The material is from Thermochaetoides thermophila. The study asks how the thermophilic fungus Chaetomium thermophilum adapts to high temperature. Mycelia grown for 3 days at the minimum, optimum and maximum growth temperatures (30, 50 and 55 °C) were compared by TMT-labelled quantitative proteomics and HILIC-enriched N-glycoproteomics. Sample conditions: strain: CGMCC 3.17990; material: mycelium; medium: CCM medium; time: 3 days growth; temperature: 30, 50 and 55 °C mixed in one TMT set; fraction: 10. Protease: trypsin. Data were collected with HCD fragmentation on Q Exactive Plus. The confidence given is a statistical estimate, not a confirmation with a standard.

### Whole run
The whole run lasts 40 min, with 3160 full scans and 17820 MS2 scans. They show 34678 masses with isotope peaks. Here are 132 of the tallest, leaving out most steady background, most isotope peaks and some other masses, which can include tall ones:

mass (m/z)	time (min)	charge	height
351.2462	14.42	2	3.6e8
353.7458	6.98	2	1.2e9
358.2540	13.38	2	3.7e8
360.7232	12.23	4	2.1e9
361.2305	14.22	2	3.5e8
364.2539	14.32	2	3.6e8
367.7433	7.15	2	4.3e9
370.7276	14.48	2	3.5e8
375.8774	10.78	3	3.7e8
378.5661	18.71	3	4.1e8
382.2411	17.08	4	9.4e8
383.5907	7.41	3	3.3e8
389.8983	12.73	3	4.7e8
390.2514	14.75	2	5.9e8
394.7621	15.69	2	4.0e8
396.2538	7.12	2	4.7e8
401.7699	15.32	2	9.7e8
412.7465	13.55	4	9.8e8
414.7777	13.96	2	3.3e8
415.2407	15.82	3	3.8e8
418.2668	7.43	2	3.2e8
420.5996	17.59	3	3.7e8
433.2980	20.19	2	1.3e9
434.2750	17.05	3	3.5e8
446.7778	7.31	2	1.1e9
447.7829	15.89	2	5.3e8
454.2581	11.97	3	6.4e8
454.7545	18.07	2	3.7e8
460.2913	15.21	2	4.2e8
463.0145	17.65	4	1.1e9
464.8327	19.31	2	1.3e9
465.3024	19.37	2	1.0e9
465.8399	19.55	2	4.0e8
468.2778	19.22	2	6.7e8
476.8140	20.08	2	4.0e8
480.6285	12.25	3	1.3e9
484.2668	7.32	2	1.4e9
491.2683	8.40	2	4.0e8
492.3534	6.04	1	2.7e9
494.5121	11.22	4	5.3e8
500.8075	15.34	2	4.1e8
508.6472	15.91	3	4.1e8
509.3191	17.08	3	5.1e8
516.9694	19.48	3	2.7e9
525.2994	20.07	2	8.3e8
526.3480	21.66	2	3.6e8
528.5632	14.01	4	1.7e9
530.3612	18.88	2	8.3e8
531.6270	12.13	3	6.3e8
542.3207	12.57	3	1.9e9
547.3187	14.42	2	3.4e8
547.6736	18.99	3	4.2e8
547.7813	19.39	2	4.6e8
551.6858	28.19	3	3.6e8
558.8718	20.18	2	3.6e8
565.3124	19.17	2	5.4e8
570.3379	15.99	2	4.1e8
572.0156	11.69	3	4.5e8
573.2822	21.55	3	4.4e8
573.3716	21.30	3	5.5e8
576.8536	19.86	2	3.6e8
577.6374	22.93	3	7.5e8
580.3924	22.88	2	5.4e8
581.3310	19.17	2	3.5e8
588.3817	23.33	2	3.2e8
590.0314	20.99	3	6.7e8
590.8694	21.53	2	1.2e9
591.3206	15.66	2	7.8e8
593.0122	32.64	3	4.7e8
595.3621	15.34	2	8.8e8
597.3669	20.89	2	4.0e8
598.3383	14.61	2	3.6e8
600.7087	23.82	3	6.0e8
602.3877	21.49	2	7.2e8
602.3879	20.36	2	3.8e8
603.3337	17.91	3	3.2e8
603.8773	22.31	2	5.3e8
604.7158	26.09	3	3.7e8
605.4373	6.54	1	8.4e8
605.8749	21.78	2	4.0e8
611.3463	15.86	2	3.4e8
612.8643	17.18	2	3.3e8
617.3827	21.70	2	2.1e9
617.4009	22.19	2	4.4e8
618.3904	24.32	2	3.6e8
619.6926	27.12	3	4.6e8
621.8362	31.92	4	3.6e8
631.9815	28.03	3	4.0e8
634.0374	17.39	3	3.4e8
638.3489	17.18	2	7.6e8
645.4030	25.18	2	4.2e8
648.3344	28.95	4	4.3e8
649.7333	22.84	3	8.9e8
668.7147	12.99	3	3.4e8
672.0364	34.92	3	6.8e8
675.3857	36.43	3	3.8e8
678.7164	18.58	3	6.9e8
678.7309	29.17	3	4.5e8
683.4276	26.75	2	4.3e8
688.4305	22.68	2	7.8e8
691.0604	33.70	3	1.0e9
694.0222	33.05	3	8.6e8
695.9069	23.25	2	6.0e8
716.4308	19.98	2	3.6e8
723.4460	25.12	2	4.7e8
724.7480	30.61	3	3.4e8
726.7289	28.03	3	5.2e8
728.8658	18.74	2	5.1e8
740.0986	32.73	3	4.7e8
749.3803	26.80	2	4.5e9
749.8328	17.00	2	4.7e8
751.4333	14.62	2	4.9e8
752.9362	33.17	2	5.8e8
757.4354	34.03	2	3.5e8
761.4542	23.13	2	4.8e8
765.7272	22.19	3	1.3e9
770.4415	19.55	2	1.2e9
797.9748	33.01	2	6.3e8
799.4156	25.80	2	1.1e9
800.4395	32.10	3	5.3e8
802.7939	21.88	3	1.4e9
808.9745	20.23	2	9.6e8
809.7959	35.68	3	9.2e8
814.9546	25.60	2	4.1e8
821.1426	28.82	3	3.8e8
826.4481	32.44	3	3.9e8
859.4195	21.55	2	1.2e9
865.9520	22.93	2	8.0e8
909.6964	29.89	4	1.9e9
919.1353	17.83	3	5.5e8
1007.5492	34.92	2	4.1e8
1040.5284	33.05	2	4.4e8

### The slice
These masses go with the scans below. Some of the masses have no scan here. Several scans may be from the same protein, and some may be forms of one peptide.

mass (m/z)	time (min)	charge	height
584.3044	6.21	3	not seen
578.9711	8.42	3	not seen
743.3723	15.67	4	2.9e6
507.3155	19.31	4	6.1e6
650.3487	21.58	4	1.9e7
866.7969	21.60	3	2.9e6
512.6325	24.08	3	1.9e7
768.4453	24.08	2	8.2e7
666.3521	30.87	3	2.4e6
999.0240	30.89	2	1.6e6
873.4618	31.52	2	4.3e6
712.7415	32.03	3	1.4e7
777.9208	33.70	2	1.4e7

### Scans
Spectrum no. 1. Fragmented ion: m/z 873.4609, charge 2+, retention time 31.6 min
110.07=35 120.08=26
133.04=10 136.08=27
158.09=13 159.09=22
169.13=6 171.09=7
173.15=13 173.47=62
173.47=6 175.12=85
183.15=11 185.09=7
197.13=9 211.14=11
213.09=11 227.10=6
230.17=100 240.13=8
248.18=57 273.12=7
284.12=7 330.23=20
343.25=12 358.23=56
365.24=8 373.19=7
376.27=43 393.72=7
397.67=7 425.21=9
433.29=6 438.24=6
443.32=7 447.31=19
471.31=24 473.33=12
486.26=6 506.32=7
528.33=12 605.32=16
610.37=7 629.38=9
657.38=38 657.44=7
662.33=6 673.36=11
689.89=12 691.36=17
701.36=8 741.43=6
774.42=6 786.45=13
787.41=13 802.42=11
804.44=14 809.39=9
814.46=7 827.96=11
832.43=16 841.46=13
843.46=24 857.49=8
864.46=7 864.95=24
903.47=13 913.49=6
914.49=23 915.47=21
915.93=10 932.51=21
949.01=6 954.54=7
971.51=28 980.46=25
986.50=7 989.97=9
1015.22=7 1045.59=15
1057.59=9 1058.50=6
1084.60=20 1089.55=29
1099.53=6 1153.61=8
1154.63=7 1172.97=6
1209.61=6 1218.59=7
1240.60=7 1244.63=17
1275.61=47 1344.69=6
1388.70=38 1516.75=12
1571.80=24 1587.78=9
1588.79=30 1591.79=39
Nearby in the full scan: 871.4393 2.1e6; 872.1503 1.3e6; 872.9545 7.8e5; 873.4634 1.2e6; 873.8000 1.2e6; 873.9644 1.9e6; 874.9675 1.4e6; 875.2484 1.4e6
First choice: (tmt)-QLGEWAGLC(cam)VLDR (99%)
What each peak is: 230.17 [tag ion], 175.12 [y1], 358.23 [b1], 1275.61 [y11], 1388.70 [y12], 657.38 [b4], 1089.55 [y9], 971.51 [b7], 1571.80 [b12], 864.95 [precursor-NH3²⁺], 471.31 [b2], 843.46 [b5], 914.49 [b6], 159.09 [W immonium], 330.23 [a1], 1084.60 [b8], 1244.63 [b9], 832.43 [y7], 903.47 [y8], 158.09 [y1-NH3], 528.33 [b3], 133.04 [C(cam) immonium], 629.38 [a4], 864.46 [precursor-H2O²⁺], 443.32 [a2], 273.12 [y2-NH3], 373.19 [internal LC(cam)V], 1218.59 [y10], 662.33 [y5]

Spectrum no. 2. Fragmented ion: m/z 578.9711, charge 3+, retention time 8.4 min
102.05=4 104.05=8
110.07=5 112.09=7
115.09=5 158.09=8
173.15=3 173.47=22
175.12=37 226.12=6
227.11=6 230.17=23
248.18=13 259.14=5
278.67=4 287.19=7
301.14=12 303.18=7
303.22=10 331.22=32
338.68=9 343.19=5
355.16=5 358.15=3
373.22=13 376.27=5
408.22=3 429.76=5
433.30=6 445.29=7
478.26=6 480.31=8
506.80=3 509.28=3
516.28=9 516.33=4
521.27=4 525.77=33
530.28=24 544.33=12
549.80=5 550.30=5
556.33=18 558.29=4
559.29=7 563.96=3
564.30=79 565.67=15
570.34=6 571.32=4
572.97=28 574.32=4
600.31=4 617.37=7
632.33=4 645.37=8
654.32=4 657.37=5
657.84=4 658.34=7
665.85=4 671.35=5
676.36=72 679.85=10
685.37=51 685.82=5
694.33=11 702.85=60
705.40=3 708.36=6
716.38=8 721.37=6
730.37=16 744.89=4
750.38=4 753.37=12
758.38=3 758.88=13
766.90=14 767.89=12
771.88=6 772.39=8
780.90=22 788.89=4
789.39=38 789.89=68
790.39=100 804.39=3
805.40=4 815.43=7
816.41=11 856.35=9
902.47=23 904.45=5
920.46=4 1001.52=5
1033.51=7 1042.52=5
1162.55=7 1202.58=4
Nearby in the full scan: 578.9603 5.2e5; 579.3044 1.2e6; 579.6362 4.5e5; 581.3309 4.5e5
First choice: (tmt)-TPQEMSRPTTTTR (99%)
What each peak is: 676.36 [y6], 702.85 [y12²⁺], 685.37 [b4], 175.12 [y1], 525.77 [y9²⁺], 331.22 [b1], 572.97 [precursor-H2O³⁺], 530.28 [b7²⁺], 230.17 [tag ion], 902.47 [y8-NH3], 780.90 [b12²⁺], 556.33 [b3], 730.37 [b11²⁺], 816.41 [b5], 694.33 [y12-NH3²⁺], 679.85 [b10²⁺], 303.22 [a1], 338.68 [y6²⁺], 158.09 [y1-NH3], 104.05 [M immonium], 1162.55 [y10-NH3], 815.43 [y7-NH3], 1033.51 [y9-NH3], 112.09 [R-NH3 immonium], 721.37 [b11-H2O²⁺], 478.26 [y4], 226.12 [internal PQ], 259.14 [y2-NH3], 1042.52 [b7-NH3], 657.37 [a4], 355.16 [internal PQE], 654.32 [y11²⁺], 521.27 [b7-H2O²⁺], 102.05 [E immonium], 408.22 [y7-NH3²⁺]

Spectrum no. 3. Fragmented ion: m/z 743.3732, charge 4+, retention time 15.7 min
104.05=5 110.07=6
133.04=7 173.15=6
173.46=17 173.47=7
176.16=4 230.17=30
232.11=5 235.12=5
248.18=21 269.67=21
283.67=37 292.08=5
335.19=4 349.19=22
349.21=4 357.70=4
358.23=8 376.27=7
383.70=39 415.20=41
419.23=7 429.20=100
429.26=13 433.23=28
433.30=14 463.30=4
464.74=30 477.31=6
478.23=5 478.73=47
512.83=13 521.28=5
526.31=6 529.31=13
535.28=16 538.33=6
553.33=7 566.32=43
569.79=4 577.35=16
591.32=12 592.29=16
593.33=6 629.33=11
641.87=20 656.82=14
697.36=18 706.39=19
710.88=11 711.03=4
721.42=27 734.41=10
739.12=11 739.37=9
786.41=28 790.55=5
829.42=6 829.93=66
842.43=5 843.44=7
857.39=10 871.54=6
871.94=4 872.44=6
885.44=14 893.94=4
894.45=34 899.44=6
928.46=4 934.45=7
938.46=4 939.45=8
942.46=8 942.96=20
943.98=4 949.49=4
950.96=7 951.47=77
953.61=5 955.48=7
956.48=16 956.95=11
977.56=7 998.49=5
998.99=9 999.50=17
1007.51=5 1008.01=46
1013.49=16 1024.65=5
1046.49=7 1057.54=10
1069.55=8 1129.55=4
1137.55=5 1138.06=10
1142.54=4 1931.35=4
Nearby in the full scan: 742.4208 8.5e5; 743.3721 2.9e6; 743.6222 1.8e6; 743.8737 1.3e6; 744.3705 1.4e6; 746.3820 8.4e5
First choice: no confident match

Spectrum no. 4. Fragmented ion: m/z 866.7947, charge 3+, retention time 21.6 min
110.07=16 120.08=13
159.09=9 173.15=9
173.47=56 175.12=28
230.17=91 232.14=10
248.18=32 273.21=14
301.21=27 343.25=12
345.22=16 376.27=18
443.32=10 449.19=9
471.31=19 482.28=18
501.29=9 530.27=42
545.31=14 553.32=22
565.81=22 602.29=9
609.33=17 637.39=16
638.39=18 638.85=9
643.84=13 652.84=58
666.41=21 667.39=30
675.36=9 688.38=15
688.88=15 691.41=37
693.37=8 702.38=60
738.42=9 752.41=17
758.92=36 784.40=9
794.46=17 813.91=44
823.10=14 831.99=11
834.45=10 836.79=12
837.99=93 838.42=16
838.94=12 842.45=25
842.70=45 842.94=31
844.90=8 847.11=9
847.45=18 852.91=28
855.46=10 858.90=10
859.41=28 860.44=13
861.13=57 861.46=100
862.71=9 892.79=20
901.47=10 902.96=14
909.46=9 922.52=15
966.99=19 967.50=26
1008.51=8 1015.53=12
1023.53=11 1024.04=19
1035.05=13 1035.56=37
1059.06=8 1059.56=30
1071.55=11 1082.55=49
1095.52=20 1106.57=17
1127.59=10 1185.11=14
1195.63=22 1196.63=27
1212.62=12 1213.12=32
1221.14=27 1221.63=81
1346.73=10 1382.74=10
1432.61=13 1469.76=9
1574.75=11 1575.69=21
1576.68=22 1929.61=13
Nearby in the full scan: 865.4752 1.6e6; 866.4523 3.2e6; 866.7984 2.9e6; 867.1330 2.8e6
First choice: (tmt)-ANDK(tmt)NESSVIC(cam)QQLAHLGR (99%)
What each peak is: 861.46 [precursor-NH3³⁺ M+1], 230.17 [tag ion], 702.38 [b9²⁺], 652.84 [b8²⁺], 861.13 [precursor-NH3³⁺], 1082.55 [y9], 530.27 [b3], 758.92 [b10²⁺], 175.12 [y1], 301.21 [b1], 1196.63 [y10 M+1], 967.50 [b13²⁺ M+1], 565.81 [b6²⁺], 1195.63 [y10], 553.32 [y5], 666.41 [y6], 966.99 [b13²⁺], 1024.04 [b14²⁺ M+1], 482.28 [y4], 609.33 [b7²⁺], 794.46 [y7], 110.07 [H immonium], 345.22 [y3], 922.52 [y8], 688.38 [internal K(tmt)NES], 273.21 [a1], 902.96 [b12²⁺], 643.84 [b8-H2O²⁺], 1035.05 [y16²⁺], 838.94 [b11²⁺], 1023.53 [b14²⁺], 1127.59 [b16²⁺], 232.14 [y2], 501.29 [b5²⁺], 693.37 [b9-H2O²⁺], 1059.06 [b15²⁺]

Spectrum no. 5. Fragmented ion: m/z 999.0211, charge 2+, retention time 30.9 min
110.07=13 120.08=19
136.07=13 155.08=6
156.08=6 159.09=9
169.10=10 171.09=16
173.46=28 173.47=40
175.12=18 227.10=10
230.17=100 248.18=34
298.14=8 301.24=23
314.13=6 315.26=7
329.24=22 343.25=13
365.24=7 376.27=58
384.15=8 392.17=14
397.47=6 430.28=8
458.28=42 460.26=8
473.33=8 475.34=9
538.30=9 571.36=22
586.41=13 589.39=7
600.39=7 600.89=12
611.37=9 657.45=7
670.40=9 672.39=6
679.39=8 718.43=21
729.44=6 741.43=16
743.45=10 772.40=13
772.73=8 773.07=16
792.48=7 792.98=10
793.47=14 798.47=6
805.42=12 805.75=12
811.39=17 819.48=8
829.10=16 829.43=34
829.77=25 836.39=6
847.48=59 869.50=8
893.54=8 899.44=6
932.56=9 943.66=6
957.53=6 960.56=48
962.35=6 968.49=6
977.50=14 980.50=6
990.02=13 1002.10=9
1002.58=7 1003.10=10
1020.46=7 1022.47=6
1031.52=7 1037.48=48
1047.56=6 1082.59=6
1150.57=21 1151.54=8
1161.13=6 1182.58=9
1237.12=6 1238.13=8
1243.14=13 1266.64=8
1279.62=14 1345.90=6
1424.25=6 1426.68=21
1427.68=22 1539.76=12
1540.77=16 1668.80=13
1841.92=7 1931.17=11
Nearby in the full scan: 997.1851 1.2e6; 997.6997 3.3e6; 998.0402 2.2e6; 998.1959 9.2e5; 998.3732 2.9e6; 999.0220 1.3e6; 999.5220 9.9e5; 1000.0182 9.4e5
First choice: (tmt)-VEIFEIPESGEYTVR (99%)
What each peak is: 230.17 [tag ion], 847.48 [b5], 960.56 [b6], 1037.48 [y9], 458.28 [b2], 301.24 [a1], 571.36 [b3], 329.24 [b1], 1427.68 [y12 M+1], 1426.68 [y12], 718.43 [b4], 1150.57 [y10], 120.08 [F immonium], 175.12 [y1], 811.39 [y7], 1540.77 [y13 M+1], 1279.62 [y11], 136.07 [Y immonium], 1668.80 [y14], 990.02 [precursor-H2O²⁺], 1539.76 [y13], 538.30 [y4], 932.56 [a6], 430.28 [a2], 819.48 [a5], 1020.46 [y9-NH3], 314.13 [internal PES]

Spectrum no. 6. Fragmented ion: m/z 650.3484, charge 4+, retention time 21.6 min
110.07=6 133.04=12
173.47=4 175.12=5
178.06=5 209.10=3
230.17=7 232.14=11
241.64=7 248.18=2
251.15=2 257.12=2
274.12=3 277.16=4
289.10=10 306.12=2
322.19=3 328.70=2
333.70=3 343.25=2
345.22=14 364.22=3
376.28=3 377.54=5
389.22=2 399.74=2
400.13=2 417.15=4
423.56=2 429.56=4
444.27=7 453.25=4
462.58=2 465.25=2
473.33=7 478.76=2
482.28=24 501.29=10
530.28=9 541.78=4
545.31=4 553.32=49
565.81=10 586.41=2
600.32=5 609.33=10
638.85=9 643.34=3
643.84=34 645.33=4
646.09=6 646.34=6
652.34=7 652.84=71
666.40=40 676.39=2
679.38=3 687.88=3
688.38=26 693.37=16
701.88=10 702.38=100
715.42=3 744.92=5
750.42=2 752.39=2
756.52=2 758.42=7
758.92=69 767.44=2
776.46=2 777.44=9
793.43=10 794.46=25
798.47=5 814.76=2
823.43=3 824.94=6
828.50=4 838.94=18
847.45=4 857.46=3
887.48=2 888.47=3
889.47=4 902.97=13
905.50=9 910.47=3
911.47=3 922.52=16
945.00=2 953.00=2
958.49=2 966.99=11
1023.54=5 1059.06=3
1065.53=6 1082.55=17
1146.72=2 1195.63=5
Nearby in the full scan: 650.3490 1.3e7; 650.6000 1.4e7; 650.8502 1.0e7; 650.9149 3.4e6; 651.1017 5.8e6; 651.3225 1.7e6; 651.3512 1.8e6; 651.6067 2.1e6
The same neutral mass as scan 4, in a different charge state and at about the same time. Shared peaks include that scan's y3, y4, y5, y6, y7, y8, y9 and y10.
First choice: (tmt)-ANDK(tmt)NESSVIC(cam)QQLAHLGR (99%)
What each peak is: 702.38 [b9²⁺], 652.84 [b8²⁺], 758.92 [b10²⁺], 553.32 [y5], 666.40 [y6], 643.84 [b8-H2O²⁺], 688.38 [internal K(tmt)NES], 794.46 [y7], 482.28 [y4], 838.94 [b11²⁺], 1082.55 [y9], 693.37 [b9-H2O²⁺], 922.52 [y8], 345.22 [y3], 902.97 [b12²⁺], 133.04 [C(cam) immonium], 232.14 [y2], 966.99 [b13²⁺], 289.10 [internal C(cam)Q], 565.81 [b6²⁺], 501.29 [b5²⁺], 609.33 [b7²⁺], 777.44 [y7-NH3], 905.50 [y8-NH3], 530.28 [b3], 230.17 [tag ion], 241.64 [y4²⁺], 444.27 [b4²⁺], 110.07 [H immonium], 646.34 [precursor-NH3⁴⁺ M+1], 1065.53 [y9-NH3], 646.09 [precursor-NH3⁴⁺], 1023.54 [b14²⁺], 600.32 [b7-H2O²⁺], 175.12 [y1], 1195.63 [y10], 277.16 [y5²⁺], 453.25 [y8-NH3²⁺], 417.15 [internal C(cam)QQ], 541.78 [y9²⁺], 1059.06 [b15²⁺], 322.19 [internal LAH], 209.10 [internal AH], 274.12 [internal IC(cam)], 333.70 [y6²⁺], 958.49 [b13-NH3²⁺], 251.15 [internal HL], 389.22 [y7-NH3²⁺], 257.12 [internal QQ], 465.25 [y4-NH3]

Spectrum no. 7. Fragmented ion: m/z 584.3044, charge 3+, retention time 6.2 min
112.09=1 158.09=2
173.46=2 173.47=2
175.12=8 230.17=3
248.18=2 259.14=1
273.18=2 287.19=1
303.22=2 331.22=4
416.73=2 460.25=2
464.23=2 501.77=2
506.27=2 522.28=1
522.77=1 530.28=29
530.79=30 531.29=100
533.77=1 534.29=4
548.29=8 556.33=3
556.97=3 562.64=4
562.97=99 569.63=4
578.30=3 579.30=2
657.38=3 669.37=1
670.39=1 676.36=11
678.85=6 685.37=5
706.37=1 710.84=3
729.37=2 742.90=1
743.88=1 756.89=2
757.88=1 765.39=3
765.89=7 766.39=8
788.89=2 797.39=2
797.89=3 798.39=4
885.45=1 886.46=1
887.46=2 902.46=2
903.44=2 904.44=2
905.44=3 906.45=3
Against scan 2, this peptide measures about 16.00 Da heavier. Shared peaks include that scan's b1, b3, b4, y1 and y6. Moved by the same mass, divided by the ion's charge: scan 2's b12²⁺ to 788.89, y9²⁺ to 533.77, y12²⁺ to 710.84.
First choice: (tmt)-TPQEM(ox)SRPTTTTR (90%)
What each peak is: 562.97 [precursor-CH4SO³⁺], 676.36 [y6], 175.12 [y1], 678.85 [b10-H2O²⁺], 685.37 [b4], 331.22 [b1], 230.17 [tag ion], 657.38 [a4], 556.33 [b3], 578.30 [precursor-H2O³⁺], 710.84 [y12²⁺], 501.77 [y9-CH4SO²⁺], 902.46 [y8-NH3], 788.89 [b12²⁺], 729.37 [b11-H2O²⁺], 303.22 [a1], 158.09 [y1-NH3], 460.25 [y8²⁺], 416.73 [y7²⁺], 533.77 [y9²⁺], 259.14 [y2-NH3], 112.09 [R-NH3 immonium]

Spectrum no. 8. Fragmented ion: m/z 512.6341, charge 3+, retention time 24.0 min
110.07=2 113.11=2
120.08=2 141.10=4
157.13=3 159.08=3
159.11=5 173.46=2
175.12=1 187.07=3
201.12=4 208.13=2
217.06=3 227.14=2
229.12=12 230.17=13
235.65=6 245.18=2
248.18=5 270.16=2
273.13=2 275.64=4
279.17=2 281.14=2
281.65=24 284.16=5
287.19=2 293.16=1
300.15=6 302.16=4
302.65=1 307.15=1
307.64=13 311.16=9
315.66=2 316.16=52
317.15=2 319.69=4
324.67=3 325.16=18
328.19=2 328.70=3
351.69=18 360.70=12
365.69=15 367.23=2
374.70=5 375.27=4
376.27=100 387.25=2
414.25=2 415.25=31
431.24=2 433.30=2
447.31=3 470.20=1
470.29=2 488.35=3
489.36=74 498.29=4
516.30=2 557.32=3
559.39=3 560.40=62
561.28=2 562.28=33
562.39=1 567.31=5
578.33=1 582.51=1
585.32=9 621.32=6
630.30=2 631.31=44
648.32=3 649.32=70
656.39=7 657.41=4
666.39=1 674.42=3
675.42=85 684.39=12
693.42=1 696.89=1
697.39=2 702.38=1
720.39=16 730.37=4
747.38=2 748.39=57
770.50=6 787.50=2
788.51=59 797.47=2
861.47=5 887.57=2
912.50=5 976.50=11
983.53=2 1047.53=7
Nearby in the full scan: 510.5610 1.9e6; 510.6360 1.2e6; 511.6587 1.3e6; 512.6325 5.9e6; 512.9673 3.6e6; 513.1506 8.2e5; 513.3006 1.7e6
First choice: (tmt)-GQM(ox)SVLDALK(tmt) (99%)
What each peak is: 376.27 [y1], 675.42 [y4], 489.36 [y2], 649.32 [b4], 560.40 [y3], 788.51 [y5], 748.39 [b5], 631.31 [b4-H2O], 562.28 [b3], 415.25 [b2], 720.39 [a5], 230.17 [tag ion], 684.39 [b5-CH4SO], 229.12 [internal LD], 976.50 [b7], 585.32 [b4-CH4SO], 1047.53 [b8], 621.32 [a4], 300.15 [internal LDA], 770.50 [y5-H2O], 861.47 [b6], 912.50 [b7-CH4SO], 498.29 [b3-CH4SO], 657.41 [y4-H2O], 730.37 [b5-H2O], 201.12 [internal LD-CO], 159.08 [internal DA-CO], 187.07 [internal DA], 328.19 [internal VLD], 245.18 [y2²⁺], 797.47 [b6-CH4SO], 387.25 [a2], 983.53 [b8-CH4SO], 887.57 [y6], 287.19 [b1]

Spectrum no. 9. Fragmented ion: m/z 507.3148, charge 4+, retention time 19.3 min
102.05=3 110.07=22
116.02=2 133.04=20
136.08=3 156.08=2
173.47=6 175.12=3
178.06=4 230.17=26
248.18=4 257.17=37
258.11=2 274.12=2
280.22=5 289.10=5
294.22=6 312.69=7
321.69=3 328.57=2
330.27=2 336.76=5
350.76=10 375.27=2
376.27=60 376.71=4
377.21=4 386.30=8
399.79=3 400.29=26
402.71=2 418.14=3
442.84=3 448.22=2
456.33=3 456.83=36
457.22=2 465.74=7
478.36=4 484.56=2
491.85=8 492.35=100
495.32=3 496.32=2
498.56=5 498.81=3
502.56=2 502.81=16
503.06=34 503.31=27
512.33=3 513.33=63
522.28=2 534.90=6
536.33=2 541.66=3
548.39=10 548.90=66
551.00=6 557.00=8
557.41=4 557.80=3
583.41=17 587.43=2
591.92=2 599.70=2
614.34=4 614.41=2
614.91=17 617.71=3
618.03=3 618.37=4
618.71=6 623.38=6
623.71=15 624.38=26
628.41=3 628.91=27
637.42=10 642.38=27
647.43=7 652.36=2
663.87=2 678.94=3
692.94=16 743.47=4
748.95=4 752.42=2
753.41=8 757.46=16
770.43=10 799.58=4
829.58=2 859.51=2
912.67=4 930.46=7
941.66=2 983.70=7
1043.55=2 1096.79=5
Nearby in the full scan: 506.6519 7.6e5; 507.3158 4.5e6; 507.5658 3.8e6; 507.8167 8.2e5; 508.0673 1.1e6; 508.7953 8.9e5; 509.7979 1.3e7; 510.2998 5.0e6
First choice: (tmt)-K(tmt)LVIALC(cam)QEHK(tmt) (99%)
What each peak is: 492.35 [b5²⁺], 548.90 [b6²⁺], 513.33 [y2], 376.27 [y1], 257.17 [y2²⁺], 456.83 [b4²⁺], 503.06 [precursor-NH3⁴⁺], 628.91 [b7²⁺], 503.31 [precursor-NH3⁴⁺ M+1], 642.38 [y3], 230.17 [tag ion], 400.29 [b3²⁺], 110.07 [H immonium], 133.04 [C(cam) immonium], 757.46 [b9²⁺], 692.94 [b8²⁺], 502.81 [precursor-H2O⁴⁺], 770.43 [y4], 350.76 [b2²⁺], 753.41 [y4-NH3], 465.74 [y5²⁺], 930.46 [y5], 983.70 [b5], 312.69 [y3-H2O²⁺], 551.00 [b10³⁺], 294.22 [b1²⁺], 1096.79 [b6], 289.10 [internal C(cam)Q], 377.21 [y4-NH3²⁺], 799.58 [b3], 912.67 [b4], 376.71 [y4-H2O²⁺], 748.95 [b9-NH3²⁺], 614.34 [y8²⁺], 557.80 [y7²⁺], 321.69 [y3²⁺], 102.05 [E immonium], 418.14 [internal C(cam)QE], 495.32 [y2-H2O], 752.42 [y4-H2O], 258.11 [internal QE], 522.28 [y6²⁺], 457.22 [y5-NH3²⁺], 663.87 [y9²⁺], 1043.55 [y6], 274.12 [internal LC(cam)], 587.43 [b1]

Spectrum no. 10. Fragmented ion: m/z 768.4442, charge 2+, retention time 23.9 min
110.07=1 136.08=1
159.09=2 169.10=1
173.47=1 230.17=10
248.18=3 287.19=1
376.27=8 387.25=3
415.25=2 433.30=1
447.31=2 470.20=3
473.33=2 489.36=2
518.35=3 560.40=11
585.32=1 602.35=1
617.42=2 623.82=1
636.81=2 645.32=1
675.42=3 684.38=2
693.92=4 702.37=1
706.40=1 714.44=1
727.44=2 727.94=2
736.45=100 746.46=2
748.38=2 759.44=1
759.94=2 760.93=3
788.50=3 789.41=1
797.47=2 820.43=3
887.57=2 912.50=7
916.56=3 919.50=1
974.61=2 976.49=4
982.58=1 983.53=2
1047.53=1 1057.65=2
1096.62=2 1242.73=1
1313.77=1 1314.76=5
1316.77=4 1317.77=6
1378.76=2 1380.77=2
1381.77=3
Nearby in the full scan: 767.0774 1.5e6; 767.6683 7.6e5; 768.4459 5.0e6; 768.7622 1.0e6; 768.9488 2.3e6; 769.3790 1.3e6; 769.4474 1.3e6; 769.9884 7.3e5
Same neutral mass as scan 8, in a different charge state and at about the same time. Recurring here: scan 8's b7, b8, y1, y2, y3, y4, y5 and y6.
First choice: (tmt)-GQM(ox)SVLDALK(tmt) (99%)
What each peak is: 736.45 [precursor-CH4SO²⁺], 560.40 [y3], 230.17 [tag ion], 376.27 [y1], 912.50 [b7-CH4SO], 976.49 [b7], 788.50 [y5], 387.25 [a2], 675.42 [y4], 415.25 [b2], 489.36 [y2], 887.57 [y6], 983.53 [b8-CH4SO], 974.61 [y7], 759.94 [precursor-NH3²⁺], 797.47 [b6-CH4SO], 748.38 [b5], 1057.65 [y8-CH4SO], 1096.62 [b9-CH4SO], 684.38 [b5-CH4SO], 1047.53 [b8], 585.32 [b4-CH4SO], 287.19 [b1], 759.44 [precursor-H2O²⁺]

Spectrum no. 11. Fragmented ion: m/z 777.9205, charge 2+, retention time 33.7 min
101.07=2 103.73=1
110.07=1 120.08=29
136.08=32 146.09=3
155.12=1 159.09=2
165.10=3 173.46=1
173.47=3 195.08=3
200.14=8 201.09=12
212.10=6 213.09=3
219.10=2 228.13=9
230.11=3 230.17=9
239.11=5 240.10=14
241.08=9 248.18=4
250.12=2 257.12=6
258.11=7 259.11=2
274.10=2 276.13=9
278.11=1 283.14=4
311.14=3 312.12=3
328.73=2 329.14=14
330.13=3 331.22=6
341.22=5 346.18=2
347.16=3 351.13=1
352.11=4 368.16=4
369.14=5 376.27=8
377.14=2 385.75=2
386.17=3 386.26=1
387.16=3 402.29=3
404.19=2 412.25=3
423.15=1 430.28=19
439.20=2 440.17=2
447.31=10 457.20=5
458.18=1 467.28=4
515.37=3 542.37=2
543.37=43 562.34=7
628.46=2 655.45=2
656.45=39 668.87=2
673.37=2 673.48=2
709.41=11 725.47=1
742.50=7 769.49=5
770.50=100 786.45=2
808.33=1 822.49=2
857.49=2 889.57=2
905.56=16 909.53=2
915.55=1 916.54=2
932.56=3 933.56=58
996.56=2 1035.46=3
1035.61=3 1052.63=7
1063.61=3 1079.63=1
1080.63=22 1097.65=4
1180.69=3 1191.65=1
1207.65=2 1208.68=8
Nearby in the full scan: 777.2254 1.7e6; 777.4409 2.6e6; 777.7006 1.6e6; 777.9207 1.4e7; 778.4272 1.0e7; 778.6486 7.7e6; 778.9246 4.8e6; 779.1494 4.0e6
First choice: (tmt)-TVLLNYFQQEA (99%)
What each peak is: 770.50 [b5], 933.56 [b6], 543.37 [b3], 656.45 [b4], 136.08 [Y immonium], 120.08 [F immonium], 1080.63 [b7], 430.28 [b2], 905.56 [a6], 329.14 [y3-H2O], 240.10 [internal QE-H2O], 201.09 [y2-H2O], 276.13 [internal FQ], 230.17 [tag ion], 228.13 [internal LN], 200.14 [internal LN-CO], 1208.68 [b8], 1052.63 [a7], 742.50 [a5], 258.11 [internal QE], 331.22 [b1], 257.12 [internal QQ], 457.20 [y4-H2O], 341.22 [internal LLN], 368.16 [internal QQE-H2O], 283.14 [internal YF-CO], 515.37 [a3], 386.17 [internal QQE], 230.11 [internal QE-CO], 311.14 [internal YF], 1180.69 [a8], 347.16 [y3], 330.13 [y3-NH3], 402.29 [a2], 1063.61 [b7-NH3], 219.10 [y2], 628.46 [a4], 404.19 [internal FQQ], 250.12 [internal NY-CO], 439.20 [internal YFQ], 916.54 [b6-NH3], 101.07 [Q immonium], 278.11 [internal NY], 1191.65 [b8-NH3], 915.55 [b6-H2O], 458.18 [y4-NH3]

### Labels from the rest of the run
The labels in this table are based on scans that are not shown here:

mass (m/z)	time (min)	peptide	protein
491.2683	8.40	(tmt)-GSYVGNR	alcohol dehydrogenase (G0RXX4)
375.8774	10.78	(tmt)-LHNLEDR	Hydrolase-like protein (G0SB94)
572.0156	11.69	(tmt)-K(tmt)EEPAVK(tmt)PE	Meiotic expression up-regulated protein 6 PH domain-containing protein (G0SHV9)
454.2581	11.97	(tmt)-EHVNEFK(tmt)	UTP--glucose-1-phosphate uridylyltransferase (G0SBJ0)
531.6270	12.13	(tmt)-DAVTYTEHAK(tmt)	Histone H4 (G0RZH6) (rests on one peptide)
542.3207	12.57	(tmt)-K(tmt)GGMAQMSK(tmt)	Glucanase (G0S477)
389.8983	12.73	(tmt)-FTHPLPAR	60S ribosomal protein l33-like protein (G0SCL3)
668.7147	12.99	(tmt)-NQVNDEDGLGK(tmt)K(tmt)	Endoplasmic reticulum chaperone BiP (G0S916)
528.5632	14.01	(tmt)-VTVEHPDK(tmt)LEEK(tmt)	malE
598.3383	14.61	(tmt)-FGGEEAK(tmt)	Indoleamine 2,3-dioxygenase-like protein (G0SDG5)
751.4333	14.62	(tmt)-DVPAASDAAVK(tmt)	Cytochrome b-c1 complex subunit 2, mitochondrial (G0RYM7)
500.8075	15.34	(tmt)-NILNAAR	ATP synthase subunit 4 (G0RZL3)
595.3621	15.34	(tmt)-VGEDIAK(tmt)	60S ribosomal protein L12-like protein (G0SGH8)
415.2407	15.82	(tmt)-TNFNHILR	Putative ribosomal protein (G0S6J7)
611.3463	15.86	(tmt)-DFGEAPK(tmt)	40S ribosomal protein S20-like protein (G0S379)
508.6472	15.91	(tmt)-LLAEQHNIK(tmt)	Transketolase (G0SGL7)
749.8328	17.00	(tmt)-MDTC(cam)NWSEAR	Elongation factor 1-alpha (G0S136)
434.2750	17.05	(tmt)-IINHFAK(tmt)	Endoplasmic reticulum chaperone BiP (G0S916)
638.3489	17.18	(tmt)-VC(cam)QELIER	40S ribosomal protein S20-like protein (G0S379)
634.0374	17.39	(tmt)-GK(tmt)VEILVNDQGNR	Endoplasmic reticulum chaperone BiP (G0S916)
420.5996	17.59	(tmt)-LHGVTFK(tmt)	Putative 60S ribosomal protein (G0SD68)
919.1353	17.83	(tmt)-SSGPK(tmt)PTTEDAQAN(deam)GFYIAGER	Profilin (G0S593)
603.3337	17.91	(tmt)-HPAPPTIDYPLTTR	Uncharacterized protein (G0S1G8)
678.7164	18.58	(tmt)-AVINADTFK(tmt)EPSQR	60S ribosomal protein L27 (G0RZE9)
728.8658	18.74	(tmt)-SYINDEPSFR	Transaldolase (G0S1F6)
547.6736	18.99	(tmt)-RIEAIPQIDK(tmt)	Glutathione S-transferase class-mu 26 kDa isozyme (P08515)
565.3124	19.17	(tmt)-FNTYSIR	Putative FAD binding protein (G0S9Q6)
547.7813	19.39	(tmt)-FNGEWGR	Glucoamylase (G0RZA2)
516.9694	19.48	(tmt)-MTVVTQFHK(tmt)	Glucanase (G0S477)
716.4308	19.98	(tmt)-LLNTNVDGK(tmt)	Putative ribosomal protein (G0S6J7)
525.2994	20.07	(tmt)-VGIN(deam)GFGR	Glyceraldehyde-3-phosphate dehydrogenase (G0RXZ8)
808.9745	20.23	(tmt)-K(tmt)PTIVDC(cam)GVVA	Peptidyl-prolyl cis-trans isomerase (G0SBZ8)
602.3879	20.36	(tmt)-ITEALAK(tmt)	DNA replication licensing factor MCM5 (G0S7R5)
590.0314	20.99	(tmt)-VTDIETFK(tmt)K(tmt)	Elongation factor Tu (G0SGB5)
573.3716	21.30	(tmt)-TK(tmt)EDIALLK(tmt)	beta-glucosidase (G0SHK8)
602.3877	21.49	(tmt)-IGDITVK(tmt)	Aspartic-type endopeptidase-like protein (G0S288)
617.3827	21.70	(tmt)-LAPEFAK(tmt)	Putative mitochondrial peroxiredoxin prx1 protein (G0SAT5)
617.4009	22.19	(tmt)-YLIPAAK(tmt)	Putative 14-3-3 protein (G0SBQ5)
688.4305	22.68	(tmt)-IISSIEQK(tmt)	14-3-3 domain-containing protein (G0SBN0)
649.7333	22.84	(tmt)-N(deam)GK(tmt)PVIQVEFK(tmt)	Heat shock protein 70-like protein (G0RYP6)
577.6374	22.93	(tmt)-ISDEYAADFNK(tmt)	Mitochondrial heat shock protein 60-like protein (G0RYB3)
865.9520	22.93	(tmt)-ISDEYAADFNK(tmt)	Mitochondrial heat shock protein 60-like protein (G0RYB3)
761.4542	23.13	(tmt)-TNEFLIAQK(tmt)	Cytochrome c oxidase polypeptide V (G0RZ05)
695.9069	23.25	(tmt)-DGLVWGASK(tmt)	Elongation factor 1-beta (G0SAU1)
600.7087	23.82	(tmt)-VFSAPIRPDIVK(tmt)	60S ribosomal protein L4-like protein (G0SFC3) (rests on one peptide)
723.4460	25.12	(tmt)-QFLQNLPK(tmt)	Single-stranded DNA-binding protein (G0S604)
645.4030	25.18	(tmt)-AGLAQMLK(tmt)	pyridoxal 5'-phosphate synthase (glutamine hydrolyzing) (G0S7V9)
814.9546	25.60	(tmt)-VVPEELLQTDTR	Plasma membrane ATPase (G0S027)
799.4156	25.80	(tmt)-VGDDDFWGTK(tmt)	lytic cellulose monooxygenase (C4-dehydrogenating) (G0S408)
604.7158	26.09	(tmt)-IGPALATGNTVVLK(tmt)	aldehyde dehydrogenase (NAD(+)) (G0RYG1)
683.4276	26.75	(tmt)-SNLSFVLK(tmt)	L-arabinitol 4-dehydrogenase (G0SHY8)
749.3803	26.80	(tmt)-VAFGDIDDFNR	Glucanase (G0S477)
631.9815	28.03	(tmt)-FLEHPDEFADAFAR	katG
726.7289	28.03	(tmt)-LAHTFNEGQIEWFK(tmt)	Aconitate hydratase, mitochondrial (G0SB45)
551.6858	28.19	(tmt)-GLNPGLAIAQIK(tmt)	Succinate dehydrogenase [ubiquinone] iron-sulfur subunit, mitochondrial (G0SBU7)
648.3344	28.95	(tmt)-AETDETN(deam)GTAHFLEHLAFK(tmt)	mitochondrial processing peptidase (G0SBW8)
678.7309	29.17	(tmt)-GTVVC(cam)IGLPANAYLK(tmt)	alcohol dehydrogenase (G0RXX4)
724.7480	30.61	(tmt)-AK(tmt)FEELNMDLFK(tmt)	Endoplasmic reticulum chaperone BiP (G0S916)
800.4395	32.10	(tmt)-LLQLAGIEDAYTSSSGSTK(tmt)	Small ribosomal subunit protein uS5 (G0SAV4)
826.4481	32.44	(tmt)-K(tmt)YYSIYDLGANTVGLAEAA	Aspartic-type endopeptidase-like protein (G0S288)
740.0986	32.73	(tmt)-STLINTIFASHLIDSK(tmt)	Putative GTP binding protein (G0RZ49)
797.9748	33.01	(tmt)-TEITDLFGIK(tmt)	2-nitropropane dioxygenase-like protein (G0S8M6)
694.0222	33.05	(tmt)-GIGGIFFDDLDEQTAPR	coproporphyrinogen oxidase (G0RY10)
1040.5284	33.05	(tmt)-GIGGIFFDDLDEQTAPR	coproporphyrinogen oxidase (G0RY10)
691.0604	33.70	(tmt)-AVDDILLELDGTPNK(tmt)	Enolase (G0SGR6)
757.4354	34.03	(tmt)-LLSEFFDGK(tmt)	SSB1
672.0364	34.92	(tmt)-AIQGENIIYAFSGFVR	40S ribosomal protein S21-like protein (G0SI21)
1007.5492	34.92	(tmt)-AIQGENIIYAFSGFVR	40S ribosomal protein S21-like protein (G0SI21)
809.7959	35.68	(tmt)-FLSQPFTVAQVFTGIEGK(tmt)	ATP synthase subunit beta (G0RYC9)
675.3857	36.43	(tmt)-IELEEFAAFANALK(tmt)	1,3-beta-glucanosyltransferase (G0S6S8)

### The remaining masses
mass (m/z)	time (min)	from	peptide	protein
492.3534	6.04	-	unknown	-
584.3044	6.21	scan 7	(tmt)-TPQEM(ox)SRPTTTTR	Fatty acid synthase subunit alpha (G0S866)
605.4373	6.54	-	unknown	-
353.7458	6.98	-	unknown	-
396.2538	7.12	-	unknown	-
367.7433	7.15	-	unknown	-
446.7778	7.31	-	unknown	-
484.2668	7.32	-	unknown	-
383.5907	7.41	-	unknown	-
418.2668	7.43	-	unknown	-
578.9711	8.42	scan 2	(tmt)-TPQEMSRPTTTTR	Fatty acid synthase subunit alpha (G0S866)
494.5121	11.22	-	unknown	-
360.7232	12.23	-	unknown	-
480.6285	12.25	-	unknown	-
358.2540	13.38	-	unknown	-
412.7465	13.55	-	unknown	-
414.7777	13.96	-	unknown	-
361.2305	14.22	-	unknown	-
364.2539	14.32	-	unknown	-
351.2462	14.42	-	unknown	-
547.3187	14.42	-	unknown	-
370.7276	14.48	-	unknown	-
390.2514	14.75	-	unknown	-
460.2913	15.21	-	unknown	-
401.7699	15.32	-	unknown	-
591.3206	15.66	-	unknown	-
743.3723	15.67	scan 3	unknown	-
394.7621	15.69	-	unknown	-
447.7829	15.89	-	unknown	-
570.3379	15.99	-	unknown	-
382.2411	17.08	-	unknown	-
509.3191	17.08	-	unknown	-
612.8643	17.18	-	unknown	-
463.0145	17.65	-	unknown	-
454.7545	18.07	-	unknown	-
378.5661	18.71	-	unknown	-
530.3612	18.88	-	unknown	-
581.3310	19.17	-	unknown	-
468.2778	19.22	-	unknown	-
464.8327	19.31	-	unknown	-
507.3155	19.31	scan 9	(tmt)-K(tmt)LVIALC(cam)QEHK(tmt)	40S ribosomal protein S12 (G0SHH9)
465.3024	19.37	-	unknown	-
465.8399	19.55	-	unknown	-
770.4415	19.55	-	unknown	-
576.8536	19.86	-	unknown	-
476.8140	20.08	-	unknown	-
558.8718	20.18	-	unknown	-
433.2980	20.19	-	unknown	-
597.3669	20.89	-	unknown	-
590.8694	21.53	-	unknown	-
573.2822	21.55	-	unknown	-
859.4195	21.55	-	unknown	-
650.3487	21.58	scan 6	(tmt)-ANDK(tmt)NESSVIC(cam)QQLAHLGR	Fatty acid synthase subunit alpha (G0S866)
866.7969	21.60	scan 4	(tmt)-ANDK(tmt)NESSVIC(cam)QQLAHLGR	Fatty acid synthase subunit alpha (G0S866)
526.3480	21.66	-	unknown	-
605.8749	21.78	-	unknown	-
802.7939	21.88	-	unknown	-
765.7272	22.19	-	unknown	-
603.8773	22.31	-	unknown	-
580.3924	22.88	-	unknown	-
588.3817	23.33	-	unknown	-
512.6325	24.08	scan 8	(tmt)-GQM(ox)SVLDALK(tmt)	40S ribosomal protein S12 (G0SHH9)
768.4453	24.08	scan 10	(tmt)-GQM(ox)SVLDALK(tmt)	40S ribosomal protein S12 (G0SHH9)
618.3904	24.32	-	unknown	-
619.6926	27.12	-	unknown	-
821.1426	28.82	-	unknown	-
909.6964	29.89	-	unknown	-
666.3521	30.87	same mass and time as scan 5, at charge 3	(tmt)-VEIFEIPESGEYTVR	Fatty acid synthase subunit alpha (G0S866)
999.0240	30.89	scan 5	(tmt)-VEIFEIPESGEYTVR	Fatty acid synthase subunit alpha (G0S866)
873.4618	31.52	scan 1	(tmt)-QLGEWAGLC(cam)VLDR	40S ribosomal protein S12 (G0SHH9)
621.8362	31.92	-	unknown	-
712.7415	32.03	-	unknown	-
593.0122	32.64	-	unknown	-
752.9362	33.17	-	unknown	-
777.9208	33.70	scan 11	(tmt)-TVLLNYFQQEA	40S ribosomal protein S12 (G0SHH9)

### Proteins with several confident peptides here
- Scans 1, 8, 9, 10 and 11: 4 peptides of 40S ribosomal protein S12 (CTHT_0070080, G0SHH9, Chaetomium thermophilum). These scans cover residues 22-31, 75-85, 96-108 and 134-144 of its 144 residues.
- Scans 2, 4, 5, 6 and 7: 3 peptides of Fatty acid synthase subunit alpha (CTHT_0037740, G0S866, Chaetomium thermophilum). These scans cover residues 1122-1136, 1331-1343 and 1521-1539 of its 1865 residues.